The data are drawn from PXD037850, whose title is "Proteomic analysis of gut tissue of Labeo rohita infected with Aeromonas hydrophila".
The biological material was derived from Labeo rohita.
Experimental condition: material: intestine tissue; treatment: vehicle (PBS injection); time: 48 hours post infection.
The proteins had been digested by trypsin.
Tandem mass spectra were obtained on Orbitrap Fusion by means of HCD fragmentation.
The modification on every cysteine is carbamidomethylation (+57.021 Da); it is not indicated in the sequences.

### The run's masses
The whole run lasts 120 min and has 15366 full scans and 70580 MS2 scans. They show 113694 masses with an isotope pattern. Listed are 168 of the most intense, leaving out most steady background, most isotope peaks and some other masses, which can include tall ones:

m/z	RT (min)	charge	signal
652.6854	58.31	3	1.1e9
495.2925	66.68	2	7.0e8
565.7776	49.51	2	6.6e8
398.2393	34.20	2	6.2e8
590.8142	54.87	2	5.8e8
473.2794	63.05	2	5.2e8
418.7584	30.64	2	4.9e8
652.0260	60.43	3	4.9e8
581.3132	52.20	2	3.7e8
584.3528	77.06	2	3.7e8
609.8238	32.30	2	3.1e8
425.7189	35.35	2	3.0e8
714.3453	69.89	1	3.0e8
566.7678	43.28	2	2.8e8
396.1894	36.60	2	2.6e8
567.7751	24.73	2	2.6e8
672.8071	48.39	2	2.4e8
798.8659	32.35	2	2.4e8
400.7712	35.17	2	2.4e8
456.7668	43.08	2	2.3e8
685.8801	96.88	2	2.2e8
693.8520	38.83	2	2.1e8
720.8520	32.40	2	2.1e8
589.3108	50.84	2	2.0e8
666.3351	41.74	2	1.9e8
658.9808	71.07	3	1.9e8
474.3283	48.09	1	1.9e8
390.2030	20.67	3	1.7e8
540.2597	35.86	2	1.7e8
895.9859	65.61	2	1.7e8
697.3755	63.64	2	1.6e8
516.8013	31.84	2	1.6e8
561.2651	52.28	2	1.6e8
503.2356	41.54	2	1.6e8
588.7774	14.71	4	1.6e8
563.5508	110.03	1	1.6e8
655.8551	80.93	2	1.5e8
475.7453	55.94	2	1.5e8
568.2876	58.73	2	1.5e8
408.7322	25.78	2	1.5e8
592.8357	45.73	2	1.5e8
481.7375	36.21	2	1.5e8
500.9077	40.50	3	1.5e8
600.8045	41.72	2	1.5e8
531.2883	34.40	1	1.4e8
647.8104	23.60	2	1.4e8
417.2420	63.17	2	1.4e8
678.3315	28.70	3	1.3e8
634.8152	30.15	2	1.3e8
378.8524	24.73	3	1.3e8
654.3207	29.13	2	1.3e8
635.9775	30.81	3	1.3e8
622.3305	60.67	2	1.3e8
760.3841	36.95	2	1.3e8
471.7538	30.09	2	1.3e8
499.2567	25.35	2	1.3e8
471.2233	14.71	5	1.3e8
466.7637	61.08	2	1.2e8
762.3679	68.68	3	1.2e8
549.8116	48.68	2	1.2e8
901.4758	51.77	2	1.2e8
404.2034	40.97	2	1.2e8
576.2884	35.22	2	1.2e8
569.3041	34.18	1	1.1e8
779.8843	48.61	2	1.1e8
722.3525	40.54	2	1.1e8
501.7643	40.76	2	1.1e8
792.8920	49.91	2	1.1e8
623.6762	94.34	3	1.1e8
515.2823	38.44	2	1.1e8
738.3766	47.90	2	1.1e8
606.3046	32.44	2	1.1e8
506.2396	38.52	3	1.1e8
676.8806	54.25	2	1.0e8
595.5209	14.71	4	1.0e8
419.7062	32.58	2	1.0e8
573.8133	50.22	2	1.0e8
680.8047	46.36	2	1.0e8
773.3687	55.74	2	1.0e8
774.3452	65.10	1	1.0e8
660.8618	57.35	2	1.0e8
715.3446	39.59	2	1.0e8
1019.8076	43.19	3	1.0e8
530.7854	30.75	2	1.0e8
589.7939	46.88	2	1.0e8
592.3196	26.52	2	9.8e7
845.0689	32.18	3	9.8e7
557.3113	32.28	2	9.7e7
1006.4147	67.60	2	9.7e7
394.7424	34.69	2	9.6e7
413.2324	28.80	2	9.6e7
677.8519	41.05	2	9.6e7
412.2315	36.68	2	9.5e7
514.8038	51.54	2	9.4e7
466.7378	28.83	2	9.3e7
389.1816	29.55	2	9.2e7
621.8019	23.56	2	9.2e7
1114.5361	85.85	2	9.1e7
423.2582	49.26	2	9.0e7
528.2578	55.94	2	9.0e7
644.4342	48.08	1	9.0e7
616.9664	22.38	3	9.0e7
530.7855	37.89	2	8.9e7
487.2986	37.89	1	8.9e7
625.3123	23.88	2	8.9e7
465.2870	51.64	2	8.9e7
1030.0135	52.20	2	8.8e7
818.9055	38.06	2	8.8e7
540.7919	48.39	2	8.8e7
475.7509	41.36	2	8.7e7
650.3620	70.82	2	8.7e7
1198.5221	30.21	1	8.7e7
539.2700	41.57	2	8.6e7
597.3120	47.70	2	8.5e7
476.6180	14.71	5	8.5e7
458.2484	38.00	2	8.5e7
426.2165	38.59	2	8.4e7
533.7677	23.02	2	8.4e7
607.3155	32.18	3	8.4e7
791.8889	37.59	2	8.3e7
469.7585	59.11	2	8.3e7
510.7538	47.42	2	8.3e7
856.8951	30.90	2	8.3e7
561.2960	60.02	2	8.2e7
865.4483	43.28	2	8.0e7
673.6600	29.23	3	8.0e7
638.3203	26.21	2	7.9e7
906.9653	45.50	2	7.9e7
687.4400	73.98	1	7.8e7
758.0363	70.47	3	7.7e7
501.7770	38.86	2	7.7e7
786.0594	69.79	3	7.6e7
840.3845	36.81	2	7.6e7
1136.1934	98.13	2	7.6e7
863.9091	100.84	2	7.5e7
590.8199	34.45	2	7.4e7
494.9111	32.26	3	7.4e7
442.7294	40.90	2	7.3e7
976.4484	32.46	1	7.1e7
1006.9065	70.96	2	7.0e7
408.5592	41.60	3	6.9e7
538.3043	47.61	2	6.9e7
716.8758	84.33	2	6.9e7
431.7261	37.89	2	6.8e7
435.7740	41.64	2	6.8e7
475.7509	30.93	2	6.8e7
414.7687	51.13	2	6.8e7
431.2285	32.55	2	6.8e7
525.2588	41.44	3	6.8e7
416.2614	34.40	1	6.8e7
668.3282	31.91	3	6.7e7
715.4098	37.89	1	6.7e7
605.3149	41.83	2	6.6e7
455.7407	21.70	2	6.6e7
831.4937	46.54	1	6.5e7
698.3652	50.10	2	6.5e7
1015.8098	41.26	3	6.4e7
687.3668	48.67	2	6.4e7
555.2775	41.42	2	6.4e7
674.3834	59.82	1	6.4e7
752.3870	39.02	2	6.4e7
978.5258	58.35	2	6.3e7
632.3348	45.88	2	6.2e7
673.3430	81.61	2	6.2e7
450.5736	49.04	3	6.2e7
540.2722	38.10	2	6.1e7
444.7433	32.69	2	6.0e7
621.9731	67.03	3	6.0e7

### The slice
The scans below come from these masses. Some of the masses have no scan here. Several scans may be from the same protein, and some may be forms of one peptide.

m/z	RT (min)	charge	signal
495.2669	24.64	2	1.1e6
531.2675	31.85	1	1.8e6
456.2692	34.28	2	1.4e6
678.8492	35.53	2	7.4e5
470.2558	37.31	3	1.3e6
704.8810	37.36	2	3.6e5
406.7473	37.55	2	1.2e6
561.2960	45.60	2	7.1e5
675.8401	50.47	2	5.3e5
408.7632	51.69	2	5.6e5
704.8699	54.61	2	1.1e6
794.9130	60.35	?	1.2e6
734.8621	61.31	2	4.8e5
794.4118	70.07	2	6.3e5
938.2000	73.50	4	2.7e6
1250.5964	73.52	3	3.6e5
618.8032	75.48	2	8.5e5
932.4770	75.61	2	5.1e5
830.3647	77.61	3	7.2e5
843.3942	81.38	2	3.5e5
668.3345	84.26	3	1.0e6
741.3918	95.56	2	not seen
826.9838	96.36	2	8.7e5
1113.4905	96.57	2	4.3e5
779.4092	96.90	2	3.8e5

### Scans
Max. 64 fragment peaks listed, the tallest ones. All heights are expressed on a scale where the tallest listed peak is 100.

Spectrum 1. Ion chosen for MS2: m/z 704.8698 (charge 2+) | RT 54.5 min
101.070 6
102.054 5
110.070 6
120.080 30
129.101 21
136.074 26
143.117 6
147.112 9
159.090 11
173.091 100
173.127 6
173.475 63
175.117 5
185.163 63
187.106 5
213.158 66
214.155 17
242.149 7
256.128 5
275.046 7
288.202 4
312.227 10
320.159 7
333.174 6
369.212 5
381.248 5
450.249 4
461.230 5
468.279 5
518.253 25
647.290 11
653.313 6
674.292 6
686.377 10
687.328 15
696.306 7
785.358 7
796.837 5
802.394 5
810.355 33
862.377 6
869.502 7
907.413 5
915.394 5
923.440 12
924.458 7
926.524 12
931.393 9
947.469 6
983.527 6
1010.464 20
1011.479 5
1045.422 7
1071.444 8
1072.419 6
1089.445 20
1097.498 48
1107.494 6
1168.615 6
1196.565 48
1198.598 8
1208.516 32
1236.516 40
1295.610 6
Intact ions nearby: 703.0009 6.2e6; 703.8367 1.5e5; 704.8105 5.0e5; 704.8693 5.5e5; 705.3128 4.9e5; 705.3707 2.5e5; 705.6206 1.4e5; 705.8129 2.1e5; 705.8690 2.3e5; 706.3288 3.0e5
Top hit: IVVSSIYEGGAADK
Match confidence: very strong
Protein: Harmonin (ROHU_025169, A0A498MGB3)
Assigned peaks: 147.112: y1, 333.174: y3, 461.230: y5, 518.253: y6, 647.290: y7, 810.355: y8, 923.440: y9, 1010.464: y10, 1097.498: y11, 1196.565: y12, 213.158: b2, 312.227: b3, 129.101: y1-H2O, 381.248: b4-H2O, 468.279: b5-H2O, 185.163: a2, 187.106: int. VS, 102.054: immonium E, 136.074: immonium Y

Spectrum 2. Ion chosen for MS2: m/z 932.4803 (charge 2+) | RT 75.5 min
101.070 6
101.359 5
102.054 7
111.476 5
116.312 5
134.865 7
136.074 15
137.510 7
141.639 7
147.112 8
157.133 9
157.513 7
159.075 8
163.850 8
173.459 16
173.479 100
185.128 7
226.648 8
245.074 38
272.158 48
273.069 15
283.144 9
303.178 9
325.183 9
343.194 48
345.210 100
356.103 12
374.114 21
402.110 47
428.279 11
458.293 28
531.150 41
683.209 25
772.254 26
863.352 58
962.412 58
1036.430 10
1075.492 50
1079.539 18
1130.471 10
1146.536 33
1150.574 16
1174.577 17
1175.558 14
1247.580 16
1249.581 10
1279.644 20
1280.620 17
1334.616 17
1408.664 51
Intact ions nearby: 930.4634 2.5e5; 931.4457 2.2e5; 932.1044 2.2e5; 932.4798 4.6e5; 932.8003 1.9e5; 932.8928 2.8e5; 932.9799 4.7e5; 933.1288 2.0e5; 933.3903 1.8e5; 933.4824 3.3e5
Top hit: TGLAIEEACYAQVIPTK
Match confidence: very strong
Protein: Methylglutaconyl-mitochondrial (ROHU_010417, A0A498LUF6)
Assigned peaks: 147.112: y1, 345.210: y3, 458.293: y4, 1079.539: y9, 1150.574: y10, 1408.664: y12, 159.075: b2, 272.158: b3, 343.194: b4, 325.183: b4-H2O, 101.070: immonium Q, 102.054: immonium E, 136.074: immonium Y

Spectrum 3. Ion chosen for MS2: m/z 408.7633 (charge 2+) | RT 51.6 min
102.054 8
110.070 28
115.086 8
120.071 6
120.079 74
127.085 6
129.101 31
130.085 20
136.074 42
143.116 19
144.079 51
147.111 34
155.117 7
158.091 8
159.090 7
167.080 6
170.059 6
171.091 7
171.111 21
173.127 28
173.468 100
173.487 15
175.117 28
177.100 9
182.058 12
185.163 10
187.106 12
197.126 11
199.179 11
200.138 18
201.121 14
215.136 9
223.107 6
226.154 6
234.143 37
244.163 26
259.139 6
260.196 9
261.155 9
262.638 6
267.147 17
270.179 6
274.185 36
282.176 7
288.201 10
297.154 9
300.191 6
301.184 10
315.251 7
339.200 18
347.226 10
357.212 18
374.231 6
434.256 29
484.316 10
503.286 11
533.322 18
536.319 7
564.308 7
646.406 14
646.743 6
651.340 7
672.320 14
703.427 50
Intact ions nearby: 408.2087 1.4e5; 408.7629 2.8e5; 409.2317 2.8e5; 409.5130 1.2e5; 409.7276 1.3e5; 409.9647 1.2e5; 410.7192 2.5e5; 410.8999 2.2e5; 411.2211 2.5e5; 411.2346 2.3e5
Top hit: IGLVSISK
Match confidence: very strong
Protein: Acyl-coenzyme A thioesterase 1-like protein (ROHU_027213, A0A498MC88)
Assigned peaks: 147.111: y1, 234.143: y2, 347.226: y3, 434.256: y4, 533.322: y5, 646.406: y6, 703.427: y7, 171.111: b2, 129.101: y1-H2O, 130.085: y1-NH3, 143.116: a2, 270.179: int. GLV, 282.176: int. LVS-H2O, 300.191: int. LVS, 357.212: int. GLVS

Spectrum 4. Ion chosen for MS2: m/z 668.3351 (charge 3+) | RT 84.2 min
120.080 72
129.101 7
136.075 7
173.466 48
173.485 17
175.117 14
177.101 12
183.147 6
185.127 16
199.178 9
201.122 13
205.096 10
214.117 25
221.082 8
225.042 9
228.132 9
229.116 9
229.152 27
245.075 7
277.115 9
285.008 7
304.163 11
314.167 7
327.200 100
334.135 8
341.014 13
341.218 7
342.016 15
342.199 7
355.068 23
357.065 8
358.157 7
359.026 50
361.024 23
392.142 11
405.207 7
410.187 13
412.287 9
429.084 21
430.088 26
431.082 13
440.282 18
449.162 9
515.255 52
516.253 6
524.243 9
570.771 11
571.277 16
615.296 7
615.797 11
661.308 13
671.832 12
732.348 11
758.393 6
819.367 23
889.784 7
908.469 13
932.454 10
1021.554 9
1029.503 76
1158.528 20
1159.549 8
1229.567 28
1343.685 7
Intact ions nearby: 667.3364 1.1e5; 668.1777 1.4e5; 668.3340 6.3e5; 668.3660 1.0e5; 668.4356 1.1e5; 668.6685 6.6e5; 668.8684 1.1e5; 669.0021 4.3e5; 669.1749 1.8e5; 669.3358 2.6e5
Top hit: VGFEDIIAEPISAHSFDR
Match confidence: very strong
Protein: Caveolin (ROHU_007433, A0A498NYV6)
Assigned peaks: 175.117: y1, 524.243: y4, 732.348: y6, 819.367: y7, 410.187: y7++, 932.454: y8, 1029.503: y9, 515.255: y9++, 1158.528: y10, 1229.567: y11, 615.296: y11++, 671.832: y12++, 304.163: b3, 661.308: b6, 358.157: y6-NH3++, 570.771: y10-H2O++, 129.101: a2, 314.167: int. IAE, 334.135: int. GFE, 342.199: int. DII, 392.142: int. FED, 449.162: int. GFED, 120.080: immonium F, 615.797: y11++ iso1

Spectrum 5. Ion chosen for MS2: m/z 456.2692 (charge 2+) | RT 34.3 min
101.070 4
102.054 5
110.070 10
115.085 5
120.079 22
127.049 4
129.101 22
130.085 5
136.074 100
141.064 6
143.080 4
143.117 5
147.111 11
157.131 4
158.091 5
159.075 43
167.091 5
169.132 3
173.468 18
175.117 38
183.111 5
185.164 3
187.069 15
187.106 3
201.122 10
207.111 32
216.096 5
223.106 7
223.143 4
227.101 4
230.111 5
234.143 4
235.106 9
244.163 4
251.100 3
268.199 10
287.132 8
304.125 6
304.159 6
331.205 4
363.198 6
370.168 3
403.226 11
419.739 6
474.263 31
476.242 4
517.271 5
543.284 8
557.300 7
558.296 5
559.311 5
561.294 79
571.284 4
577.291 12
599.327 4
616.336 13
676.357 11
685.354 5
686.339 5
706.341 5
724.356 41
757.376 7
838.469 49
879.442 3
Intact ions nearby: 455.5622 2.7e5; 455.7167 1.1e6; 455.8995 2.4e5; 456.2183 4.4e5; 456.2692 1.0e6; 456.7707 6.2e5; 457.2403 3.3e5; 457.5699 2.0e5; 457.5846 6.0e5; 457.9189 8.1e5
Top hit: no confident match

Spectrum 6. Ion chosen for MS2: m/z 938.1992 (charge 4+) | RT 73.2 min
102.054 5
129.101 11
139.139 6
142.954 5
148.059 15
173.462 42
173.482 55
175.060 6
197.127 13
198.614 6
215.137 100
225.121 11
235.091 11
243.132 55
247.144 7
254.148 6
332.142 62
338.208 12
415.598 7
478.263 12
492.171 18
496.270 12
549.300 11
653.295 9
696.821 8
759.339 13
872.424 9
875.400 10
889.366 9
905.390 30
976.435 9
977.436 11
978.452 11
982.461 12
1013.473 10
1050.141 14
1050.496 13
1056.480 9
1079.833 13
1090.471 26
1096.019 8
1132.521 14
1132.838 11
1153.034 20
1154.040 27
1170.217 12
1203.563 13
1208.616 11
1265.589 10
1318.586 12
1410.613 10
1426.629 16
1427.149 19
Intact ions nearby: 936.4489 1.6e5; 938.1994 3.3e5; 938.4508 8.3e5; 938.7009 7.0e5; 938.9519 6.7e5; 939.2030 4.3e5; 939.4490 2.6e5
Top hit: EILGTAQSVGCTIDGRPPHDVIDDINAGKVECPSE
Match confidence: strong
Protein: Large ribosomal subunit protein uL11 (ROHU_030698, A0A498LPL3)
Assigned peaks: 148.059: y1, 235.091: y2, 332.142: y3, 492.171: y4, 905.390: y8, 976.435: y9, 1090.471: y10, 1203.563: y11, 1318.586: y12, 1153.034: y21++, 243.132: b2, 225.121: b2-H2O, 338.208: b3-H2O, 496.270: b5-H2O, 1265.589: b24-NH3++, 102.054: a1, 215.137: a2, 977.436: y9 iso1

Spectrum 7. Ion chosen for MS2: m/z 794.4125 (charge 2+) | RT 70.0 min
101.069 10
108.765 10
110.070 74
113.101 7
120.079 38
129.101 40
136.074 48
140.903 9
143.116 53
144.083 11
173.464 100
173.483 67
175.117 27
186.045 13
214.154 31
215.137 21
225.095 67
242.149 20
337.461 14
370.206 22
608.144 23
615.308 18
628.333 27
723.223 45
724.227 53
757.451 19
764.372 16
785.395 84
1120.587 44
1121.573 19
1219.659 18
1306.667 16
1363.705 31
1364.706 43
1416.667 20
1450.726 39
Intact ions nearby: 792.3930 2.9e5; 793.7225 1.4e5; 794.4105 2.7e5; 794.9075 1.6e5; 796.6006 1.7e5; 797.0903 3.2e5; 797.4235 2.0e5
Top hit: HSGSVTFDEIVGIAR
Match confidence: strong
Protein: Large ribosomal subunit protein uL11 (ROHU_030698, A0A498LPL3)
Assigned peaks: 175.117: y1, 757.451: y7, 1120.587: y10, 1219.659: y11, 1363.705: y13, 1450.726: y14, 225.095: b2, 785.395: prec-H2O++, 242.149: int. GIA, 110.070: immonium H, 120.079: immonium F, 1364.706: y13 iso1

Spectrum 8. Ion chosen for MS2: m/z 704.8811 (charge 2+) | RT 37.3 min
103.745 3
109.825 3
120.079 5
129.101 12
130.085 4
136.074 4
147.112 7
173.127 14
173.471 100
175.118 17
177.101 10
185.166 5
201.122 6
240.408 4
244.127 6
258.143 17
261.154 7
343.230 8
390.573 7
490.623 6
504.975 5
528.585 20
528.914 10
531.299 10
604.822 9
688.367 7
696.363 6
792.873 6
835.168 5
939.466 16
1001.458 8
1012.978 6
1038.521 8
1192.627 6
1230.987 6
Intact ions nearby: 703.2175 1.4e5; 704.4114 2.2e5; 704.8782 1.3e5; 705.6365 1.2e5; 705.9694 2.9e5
Top hit: SLGLVNHAVEQNK
Match confidence: very strong
Protein: Methylglutaconyl-mitochondrial (ROHU_010417, A0A498LUF6)
Assigned peaks: 147.112: y1, 261.154: y2, 688.367: y6, 939.466: y8, 1038.521: y9, 604.822: y11++, 201.122: b2, 258.143: b3, 129.101: y1-H2O, 130.085: y1-NH3, 244.127: y2-NH3, 173.127: a2, 696.363: prec-NH3++

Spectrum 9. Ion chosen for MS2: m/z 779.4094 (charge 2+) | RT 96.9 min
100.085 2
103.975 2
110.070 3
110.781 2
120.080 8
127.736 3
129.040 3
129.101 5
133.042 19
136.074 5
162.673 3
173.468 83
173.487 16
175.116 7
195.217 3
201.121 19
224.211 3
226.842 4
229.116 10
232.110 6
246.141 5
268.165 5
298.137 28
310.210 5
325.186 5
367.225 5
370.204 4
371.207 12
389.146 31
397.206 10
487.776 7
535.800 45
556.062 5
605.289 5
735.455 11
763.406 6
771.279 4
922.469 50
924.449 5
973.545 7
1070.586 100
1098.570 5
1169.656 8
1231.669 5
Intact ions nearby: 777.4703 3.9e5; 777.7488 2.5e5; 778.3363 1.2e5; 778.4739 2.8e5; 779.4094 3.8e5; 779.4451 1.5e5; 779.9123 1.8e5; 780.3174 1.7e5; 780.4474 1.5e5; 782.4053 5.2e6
Top hit: DICVPPLLFDVNR
Match confidence: very strong
Protein: Acyl-coenzyme A thioesterase 1-like protein (ROHU_027213, A0A498MC88)
Assigned peaks: 175.116: y1, 763.406: y6, 973.545: y8, 1070.586: y9, 535.800: y9++, 1169.656: y10, 229.116: b2, 389.146: b3, 371.207: y3-NH3, 201.121: a2, 120.080: immonium F, 133.042: immonium C(cam)

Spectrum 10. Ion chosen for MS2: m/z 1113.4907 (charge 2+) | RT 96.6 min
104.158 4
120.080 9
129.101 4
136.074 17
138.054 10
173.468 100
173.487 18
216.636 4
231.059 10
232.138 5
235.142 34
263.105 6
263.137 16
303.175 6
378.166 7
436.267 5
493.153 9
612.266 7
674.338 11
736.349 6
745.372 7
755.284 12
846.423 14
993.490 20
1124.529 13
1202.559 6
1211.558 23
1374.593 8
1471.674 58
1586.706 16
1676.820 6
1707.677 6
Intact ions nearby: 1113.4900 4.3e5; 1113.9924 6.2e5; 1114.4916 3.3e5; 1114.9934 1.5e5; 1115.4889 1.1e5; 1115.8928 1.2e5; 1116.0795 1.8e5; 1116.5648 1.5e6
Top hit: YVDDFDPYSMFTAEEIAGR
Match confidence: very strong
Protein: Harmonin (ROHU_025169, A0A498MGB3)
Assigned peaks: 232.138: y2, 303.175: y3, 674.338: y6, 745.372: y7, 846.423: y8, 993.490: y9, 1124.529: y10, 1211.558: y11, 1471.674: y13, 736.349: y13++, 1586.706: y14, 263.137: b2, 378.166: b3, 755.284: b6, 235.142: a2, 231.059: int. DD, 493.153: int. DDFD, 120.080: immonium F, 136.074: immonium Y

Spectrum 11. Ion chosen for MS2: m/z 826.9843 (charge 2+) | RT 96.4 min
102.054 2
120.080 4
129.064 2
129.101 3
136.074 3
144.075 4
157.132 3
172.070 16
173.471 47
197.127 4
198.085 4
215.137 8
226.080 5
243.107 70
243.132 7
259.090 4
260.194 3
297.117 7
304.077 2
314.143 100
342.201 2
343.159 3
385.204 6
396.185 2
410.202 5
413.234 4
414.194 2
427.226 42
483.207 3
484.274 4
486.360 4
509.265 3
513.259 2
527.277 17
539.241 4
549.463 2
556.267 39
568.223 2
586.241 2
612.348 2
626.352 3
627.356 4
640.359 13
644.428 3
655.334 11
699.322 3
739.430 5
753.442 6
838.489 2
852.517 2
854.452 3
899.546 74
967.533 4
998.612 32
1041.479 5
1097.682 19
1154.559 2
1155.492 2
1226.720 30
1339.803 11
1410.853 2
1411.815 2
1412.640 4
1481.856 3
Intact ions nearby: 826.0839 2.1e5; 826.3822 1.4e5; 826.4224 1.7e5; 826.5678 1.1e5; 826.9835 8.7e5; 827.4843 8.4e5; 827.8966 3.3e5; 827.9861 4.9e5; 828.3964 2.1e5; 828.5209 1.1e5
Top hit: (+43.01)-QAAIEVVPSASALIIK
Match confidence: strong
Protein: Large ribosomal subunit protein uL11 (ROHU_030698, A0A498LPL3)
Assigned peaks: 260.194: y2, 486.360: y4, 644.428: y6, 899.546: y9, 998.612: y10, 1097.682: y11, 1226.720: y12, 1339.803: y13, 1410.853: y14, 172.070: b1, 243.107: b2, 314.143: b3, 427.226: b4, 556.267: b5, 655.334: b6, 129.101: y1-H2O, 226.080: b2-NH3, 297.117: b3-NH3, 410.202: b4-NH3, 539.241: b5-NH3, 144.075: a1, 197.127: int. VP, 215.137: int. IE-CO, 243.132: int. IE, 342.201: int. IEV, 343.159: int. PSAS, 385.204: int. AAIE, 413.234: int. AIEV, 414.194: int. PSASA, 527.277: int. PSASAL, 102.054: immonium E

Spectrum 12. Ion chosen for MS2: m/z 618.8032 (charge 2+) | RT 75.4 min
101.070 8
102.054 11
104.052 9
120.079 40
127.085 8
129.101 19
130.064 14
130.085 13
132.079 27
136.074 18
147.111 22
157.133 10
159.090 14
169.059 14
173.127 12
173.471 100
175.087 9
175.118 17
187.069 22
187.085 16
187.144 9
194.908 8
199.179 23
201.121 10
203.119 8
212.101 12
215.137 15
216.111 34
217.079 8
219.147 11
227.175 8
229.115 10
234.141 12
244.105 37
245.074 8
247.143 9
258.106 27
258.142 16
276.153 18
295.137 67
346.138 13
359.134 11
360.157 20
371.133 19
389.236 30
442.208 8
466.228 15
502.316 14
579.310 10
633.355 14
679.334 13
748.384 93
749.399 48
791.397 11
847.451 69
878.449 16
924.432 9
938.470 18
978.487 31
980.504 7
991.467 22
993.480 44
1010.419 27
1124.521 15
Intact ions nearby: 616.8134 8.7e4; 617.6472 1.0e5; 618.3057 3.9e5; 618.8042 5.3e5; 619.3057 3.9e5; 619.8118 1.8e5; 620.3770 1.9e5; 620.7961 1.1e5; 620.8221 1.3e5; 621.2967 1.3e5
Top hit: EGAMVDMLLEK as its M+1 isotope
Match confidence: strong
Protein: Flotillin (H4Q32_017695, A0ABQ8LY27)
Assigned peaks: 147.111: y1, 276.153: y2, 389.236: y3, 502.316: y4, 633.355: y5, 748.384: y6, 847.451: y7, 978.487: y8, 187.069: b2, 258.106: b3, 129.101: y1-H2O, 130.085: y1-NH3, 258.142: y2-H2O, 169.059: b2-H2O, 371.133: b4-H2O, 102.054: a1, 346.138: int. MVD, 360.157: int. DML, 104.052: immonium M
Probably mixed in: GWDEGLLTMSK, 2+, precursor 618.80. Ions: 234.141: y2, 244.105: b2, 359.134: b3, 466.228: y4, 579.310: y5, 993.480: y9

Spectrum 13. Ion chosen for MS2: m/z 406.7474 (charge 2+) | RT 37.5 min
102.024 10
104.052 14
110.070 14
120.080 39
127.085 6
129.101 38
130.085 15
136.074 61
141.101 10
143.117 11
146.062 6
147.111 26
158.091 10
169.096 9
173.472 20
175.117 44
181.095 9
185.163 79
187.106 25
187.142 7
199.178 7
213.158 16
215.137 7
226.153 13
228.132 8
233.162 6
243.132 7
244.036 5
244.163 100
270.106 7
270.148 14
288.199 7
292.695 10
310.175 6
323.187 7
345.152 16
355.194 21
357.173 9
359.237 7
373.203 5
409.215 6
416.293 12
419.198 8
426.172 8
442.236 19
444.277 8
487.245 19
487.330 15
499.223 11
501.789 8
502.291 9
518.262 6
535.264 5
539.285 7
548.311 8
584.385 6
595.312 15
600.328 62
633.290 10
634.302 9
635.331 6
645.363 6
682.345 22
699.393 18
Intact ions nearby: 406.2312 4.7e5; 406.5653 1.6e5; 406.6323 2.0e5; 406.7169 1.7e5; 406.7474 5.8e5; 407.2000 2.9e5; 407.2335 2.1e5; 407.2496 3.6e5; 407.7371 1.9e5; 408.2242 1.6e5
Top hit: LVINEPK
Match confidence: very strong
Protein: Harmonin (ROHU_025169, A0A498MGB3)
Assigned peaks: 147.111: y1, 244.163: y2, 373.203: y3, 487.245: y4, 600.328: y5, 699.393: y6, 213.158: b2, 129.101: y1-H2O, 130.085: y1-NH3, 226.153: y2-H2O, 355.194: y3-H2O, 185.163: a2, 357.173: int. INE
Probably mixed in: DVFRDPALKR, 3+, precursor 406.23. Ions: 175.117: y1, 416.293: y3, 487.330: y4, 518.262: b4, 633.290: b5

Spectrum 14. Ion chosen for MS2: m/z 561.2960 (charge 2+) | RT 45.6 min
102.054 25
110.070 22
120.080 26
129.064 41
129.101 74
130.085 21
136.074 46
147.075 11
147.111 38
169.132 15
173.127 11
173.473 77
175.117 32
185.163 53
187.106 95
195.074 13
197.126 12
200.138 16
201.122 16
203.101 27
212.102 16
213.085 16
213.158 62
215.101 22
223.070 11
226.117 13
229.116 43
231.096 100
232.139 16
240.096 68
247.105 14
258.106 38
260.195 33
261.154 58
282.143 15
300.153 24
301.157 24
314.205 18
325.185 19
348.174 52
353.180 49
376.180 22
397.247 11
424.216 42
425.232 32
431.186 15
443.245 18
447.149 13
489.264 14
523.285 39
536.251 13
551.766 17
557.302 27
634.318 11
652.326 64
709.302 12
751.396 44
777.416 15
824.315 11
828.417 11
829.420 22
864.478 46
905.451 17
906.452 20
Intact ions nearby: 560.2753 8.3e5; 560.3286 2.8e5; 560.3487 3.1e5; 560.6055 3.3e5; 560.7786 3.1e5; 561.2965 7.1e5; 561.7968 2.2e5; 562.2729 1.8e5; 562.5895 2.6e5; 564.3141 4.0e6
Top hit: EQLVEVYNK
Match confidence: very strong
Protein: peptidylprolyl isomerase (H4Q32_015258, A0ABQ8LR22)
Assigned peaks: 147.111: y1, 261.154: y2, 424.216: y3, 523.285: y4, 652.326: y5, 751.396: y6, 864.478: y7, 258.106: b2, 129.101: y1-H2O, 130.085: y1-NH3, 634.318: y5-H2O, 240.096: b2-H2O, 353.180: b3-H2O, 102.054: a1, 136.074: immonium Y

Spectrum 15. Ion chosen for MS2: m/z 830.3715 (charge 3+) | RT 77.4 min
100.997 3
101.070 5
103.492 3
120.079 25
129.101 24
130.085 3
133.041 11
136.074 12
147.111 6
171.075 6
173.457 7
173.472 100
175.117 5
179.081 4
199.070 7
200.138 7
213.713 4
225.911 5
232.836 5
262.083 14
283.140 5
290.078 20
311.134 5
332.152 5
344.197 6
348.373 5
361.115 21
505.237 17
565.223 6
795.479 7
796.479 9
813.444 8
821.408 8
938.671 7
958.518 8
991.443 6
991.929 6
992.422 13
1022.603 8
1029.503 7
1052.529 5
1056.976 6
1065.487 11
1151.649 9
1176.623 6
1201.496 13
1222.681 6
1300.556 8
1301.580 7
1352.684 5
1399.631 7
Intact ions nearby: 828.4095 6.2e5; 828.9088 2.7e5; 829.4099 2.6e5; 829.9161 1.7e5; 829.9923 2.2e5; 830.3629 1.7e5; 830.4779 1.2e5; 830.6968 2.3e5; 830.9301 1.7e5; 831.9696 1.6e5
Top hit: none found

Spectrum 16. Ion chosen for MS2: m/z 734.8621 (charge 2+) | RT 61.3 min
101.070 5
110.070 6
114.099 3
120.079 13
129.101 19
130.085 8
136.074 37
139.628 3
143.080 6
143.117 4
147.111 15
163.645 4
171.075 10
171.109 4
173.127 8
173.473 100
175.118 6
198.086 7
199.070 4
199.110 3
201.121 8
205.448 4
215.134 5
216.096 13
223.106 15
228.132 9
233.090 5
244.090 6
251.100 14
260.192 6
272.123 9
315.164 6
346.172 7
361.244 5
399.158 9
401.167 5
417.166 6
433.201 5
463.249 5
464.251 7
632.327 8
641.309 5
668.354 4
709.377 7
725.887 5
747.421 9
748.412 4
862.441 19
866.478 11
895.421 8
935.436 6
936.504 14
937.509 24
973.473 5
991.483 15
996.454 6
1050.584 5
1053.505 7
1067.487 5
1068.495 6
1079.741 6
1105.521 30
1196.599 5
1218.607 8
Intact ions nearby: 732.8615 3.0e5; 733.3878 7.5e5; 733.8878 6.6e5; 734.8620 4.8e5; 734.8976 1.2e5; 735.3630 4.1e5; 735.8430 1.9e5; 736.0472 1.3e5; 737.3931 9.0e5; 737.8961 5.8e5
Top hit: YSLNEDGSELTIK
Match confidence: very strong
Protein: Neural cell adhesion molecule 1-like isoform X7 (ROHU_020500, A0A498NCZ9)
Assigned peaks: 147.111: y1, 260.192: y2, 361.244: y3, 747.421: y7, 862.441: y8, 991.483: y9, 1105.521: y10, 1218.607: y11, 251.100: b2, 129.101: y1-H2O, 130.085: y1-NH3, 973.473: y9-H2O, 233.090: b2-H2O, 346.172: b3-H2O, 223.106: a2, 315.164: int. SLN, 136.074: immonium Y

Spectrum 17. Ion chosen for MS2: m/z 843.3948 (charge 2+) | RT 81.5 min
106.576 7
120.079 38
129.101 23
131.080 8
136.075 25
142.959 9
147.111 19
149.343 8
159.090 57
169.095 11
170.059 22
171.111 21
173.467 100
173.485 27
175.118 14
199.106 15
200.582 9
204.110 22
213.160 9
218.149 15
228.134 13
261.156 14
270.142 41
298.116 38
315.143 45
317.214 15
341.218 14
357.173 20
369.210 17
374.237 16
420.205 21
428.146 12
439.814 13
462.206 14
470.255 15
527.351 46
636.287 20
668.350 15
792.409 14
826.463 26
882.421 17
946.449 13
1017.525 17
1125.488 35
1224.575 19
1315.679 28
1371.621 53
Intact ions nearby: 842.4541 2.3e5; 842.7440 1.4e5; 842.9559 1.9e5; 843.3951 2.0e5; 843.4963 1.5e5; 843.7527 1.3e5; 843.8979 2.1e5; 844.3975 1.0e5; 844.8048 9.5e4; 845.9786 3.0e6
Top hit: WQFVDQFVSESGEK
Match confidence: very strong
Protein: Harmonin (ROHU_025169, A0A498MGB3)
Assigned peaks: 147.111: y1, 420.205: y4, 636.287: y6, 882.421: y8, 1125.488: y10, 1224.575: y11, 1371.621: y12, 315.143: b2, 462.206: b3, 129.101: y1-H2O, 298.116: b2-NH3, 120.079: immonium F, 159.090: immonium W

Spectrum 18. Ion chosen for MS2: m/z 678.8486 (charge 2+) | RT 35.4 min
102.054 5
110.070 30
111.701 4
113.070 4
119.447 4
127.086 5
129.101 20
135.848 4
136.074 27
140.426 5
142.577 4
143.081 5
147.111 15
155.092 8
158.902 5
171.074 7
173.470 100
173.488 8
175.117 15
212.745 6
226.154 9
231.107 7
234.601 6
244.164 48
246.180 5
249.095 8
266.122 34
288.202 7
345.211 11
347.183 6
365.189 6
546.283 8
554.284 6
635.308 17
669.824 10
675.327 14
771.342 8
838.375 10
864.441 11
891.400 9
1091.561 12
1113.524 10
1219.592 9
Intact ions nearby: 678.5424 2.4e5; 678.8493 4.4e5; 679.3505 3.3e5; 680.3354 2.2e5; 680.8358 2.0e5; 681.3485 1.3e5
Top hit: HQVQYDQLTPK
Match confidence: very strong
Protein: Harmonin (ROHU_025169, A0A498MGB3)
Assigned peaks: 147.111: y1, 244.164: y2, 345.211: y3, 864.441: y7, 1091.561: y9, 546.283: y9++, 266.122: b2, 365.189: b3, 771.342: b6, 1113.524: b9, 129.101: y1-H2O, 226.154: y2-H2O, 249.095: b2-NH3, 347.183: b3-H2O, 110.070: immonium H, 136.074: immonium Y

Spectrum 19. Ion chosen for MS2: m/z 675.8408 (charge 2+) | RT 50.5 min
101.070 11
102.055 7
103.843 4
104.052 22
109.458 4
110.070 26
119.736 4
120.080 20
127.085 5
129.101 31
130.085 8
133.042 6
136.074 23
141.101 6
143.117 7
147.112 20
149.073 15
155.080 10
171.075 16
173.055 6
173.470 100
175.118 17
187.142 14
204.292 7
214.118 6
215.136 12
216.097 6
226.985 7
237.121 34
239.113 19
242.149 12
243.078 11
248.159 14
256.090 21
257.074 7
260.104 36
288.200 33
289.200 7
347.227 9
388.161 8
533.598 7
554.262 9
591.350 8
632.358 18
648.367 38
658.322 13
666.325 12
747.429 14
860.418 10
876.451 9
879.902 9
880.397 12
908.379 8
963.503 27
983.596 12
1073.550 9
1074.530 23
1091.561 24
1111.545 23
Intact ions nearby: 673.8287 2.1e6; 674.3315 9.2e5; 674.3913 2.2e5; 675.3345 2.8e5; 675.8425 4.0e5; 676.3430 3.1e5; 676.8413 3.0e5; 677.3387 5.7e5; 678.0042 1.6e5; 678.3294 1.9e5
Top hit: MQQSEVGPFVTK
Match confidence: very strong
Protein: Methylglutaconyl-mitochondrial (ROHU_010417, A0A498LUF6)
Assigned peaks: 147.112: y1, 248.159: y2, 347.227: y3, 591.350: y5, 648.367: y6, 747.429: y7, 963.503: y9, 1091.561: y10, 260.104: b2, 388.161: b3, 129.101: y1-H2O, 130.085: y1-NH3, 1073.550: y10-H2O, 1074.530: y10-NH3, 243.078: b2-NH3, 101.070: immonium Q, 102.055: immonium E, 104.052: immonium M, 120.080: immonium F

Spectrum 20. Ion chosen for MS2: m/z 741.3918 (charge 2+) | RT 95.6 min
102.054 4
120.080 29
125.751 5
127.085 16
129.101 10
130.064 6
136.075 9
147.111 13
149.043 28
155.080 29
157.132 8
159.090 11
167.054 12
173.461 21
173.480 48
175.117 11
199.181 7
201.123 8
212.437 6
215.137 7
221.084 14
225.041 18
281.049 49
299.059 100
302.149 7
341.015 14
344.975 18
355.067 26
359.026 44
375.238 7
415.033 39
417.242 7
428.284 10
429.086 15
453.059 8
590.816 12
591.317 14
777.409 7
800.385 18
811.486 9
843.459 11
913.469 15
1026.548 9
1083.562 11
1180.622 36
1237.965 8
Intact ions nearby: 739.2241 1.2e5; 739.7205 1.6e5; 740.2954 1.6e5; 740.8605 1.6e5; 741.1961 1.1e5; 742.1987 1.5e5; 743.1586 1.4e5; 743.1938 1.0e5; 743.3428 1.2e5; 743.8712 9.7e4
Top hit: GPFPGILDTYVFR
Match confidence: very strong
Protein: Acyl-coenzyme A thioesterase 1-like protein (ROHU_027213, A0A498MC88)
Assigned peaks: 175.117: y1, 800.385: y6, 913.469: y7, 1026.548: y8, 1180.622: y10, 590.816: y10++, 155.080: b2, 302.149: b3, 127.085: a2, 120.080: immonium F, 136.075: immonium Y, 591.317: y10++ iso1

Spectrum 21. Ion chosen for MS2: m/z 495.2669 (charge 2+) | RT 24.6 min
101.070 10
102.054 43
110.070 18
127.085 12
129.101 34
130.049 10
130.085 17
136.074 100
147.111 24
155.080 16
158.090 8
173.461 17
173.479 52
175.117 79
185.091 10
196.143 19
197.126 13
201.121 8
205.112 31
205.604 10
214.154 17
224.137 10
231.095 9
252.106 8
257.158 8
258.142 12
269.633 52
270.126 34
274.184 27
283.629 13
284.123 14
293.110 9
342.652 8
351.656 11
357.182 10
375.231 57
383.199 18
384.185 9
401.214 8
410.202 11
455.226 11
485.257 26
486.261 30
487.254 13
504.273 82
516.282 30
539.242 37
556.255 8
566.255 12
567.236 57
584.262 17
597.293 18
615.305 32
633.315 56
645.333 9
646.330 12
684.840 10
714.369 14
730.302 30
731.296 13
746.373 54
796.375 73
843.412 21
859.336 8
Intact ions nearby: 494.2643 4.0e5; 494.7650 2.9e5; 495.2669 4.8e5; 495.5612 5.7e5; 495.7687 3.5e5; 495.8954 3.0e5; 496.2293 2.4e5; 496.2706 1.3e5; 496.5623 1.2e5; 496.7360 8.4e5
Top hit: TRVEELDK
Match confidence: weak
Alternative assignments: EKVEESLR (very weak); EKEVEISR (very weak); EKLDEISR (very weak)
Different peptides fit this precursor.
Assigned peaks, assuming the first: 147.111: y1, 486.261: b4, 615.305: b5, 843.412: b7, 129.101: y1-H2O, 130.085: y1-NH3, 714.369: y6-H2O, 597.293: b5-H2O, 102.054: immonium E

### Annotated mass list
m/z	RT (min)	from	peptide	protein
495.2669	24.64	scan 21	TRVEELDK (only a guess)	-
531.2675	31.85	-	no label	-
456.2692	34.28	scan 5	no label	-
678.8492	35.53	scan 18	HQVQYDQLTPK	Harmonin (A0A498MGB3)
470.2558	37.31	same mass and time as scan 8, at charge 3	SLGLVNHAVEQNK	Methylglutaconyl-mitochondrial (A0A498LUF6)
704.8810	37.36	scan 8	SLGLVNHAVEQNK	Methylglutaconyl-mitochondrial (A0A498LUF6)
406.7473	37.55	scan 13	LVINEPK	Harmonin (A0A498MGB3)
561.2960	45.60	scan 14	EQLVEVYNK	peptidylprolyl isomerase (A0ABQ8LR22)
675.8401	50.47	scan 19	MQQSEVGPFVTK	Methylglutaconyl-mitochondrial (A0A498LUF6)
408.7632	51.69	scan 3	IGLVSISK	Acyl-coenzyme A thioesterase 1-like protein (A0A498MC88)
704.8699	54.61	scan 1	IVVSSIYEGGAADK	Harmonin (A0A498MGB3)
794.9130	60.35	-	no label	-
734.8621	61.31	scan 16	YSLNEDGSELTIK	Neural cell adhesion molecule 1-like isoform X7 (A0A498NCZ9)
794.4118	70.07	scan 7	HSGSVTFDEIVGIAR	Large ribosomal subunit protein uL11 (A0A498LPL3)
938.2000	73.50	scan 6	EILGTAQSVGCTIDGRPPHDVIDDINAGKVECPSE	Large ribosomal subunit protein uL11 (A0A498LPL3)
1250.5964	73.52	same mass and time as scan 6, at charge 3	EILGTAQSVGCTIDGRPPHDVIDDINAGKVECPSE	Large ribosomal subunit protein uL11 (A0A498LPL3)
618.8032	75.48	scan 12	EGAMVDMLLEK as its M+1 isotope	Flotillin (A0ABQ8LY27)
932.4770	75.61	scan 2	TGLAIEEACYAQVIPTK	Methylglutaconyl-mitochondrial (A0A498LUF6)
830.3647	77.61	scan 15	no label	-
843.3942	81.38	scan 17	WQFVDQFVSESGEK	Harmonin (A0A498MGB3)
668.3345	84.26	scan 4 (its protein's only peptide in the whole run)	VGFEDIIAEPISAHSFDR	Caveolin (A0A498NYV6) (rests on one peptide)
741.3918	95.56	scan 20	GPFPGILDTYVFR	Acyl-coenzyme A thioesterase 1-like protein (A0A498MC88)
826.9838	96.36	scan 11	(+43.01)-QAAIEVVPSASALIIK	Large ribosomal subunit protein uL11 (A0A498LPL3)
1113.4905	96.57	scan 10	YVDDFDPYSMFTAEEIAGR	Harmonin (A0A498MGB3)
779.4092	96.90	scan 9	DICVPPLLFDVNR	Acyl-coenzyme A thioesterase 1-like protein (A0A498MC88)

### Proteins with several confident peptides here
- Scans 1, 10, 13, 17 and 18: 5 peptides of Harmonin (ROHU_025169, A0A498MGB3). These scans cover residues 48-54, 70-80, 182-195, 490-508 and 536-549 of its 612 residues.
- Scans 2, 8 and 19: 3 peptides of Methylglutaconyl-mitochondrial (ROHU_010417, A0A498LUF6). These scans cover residues 84-95, 166-178 and 219-235 of its 255 residues.
- Scans 3, 9 and 20: 3 peptides of Acyl-coenzyme A thioesterase 1-like protein (ROHU_027213, A0A498MC88). These scans cover residues 155-167, 226-233 and 269-281 of its 744 residues.
- Scans 6, 7 and 11: 3 peptides of Large ribosomal subunit protein uL11 (ROHU_030698, A0A498LPL3). These scans cover residues 74-89, 106-120 and 137-171 of its 171 residues.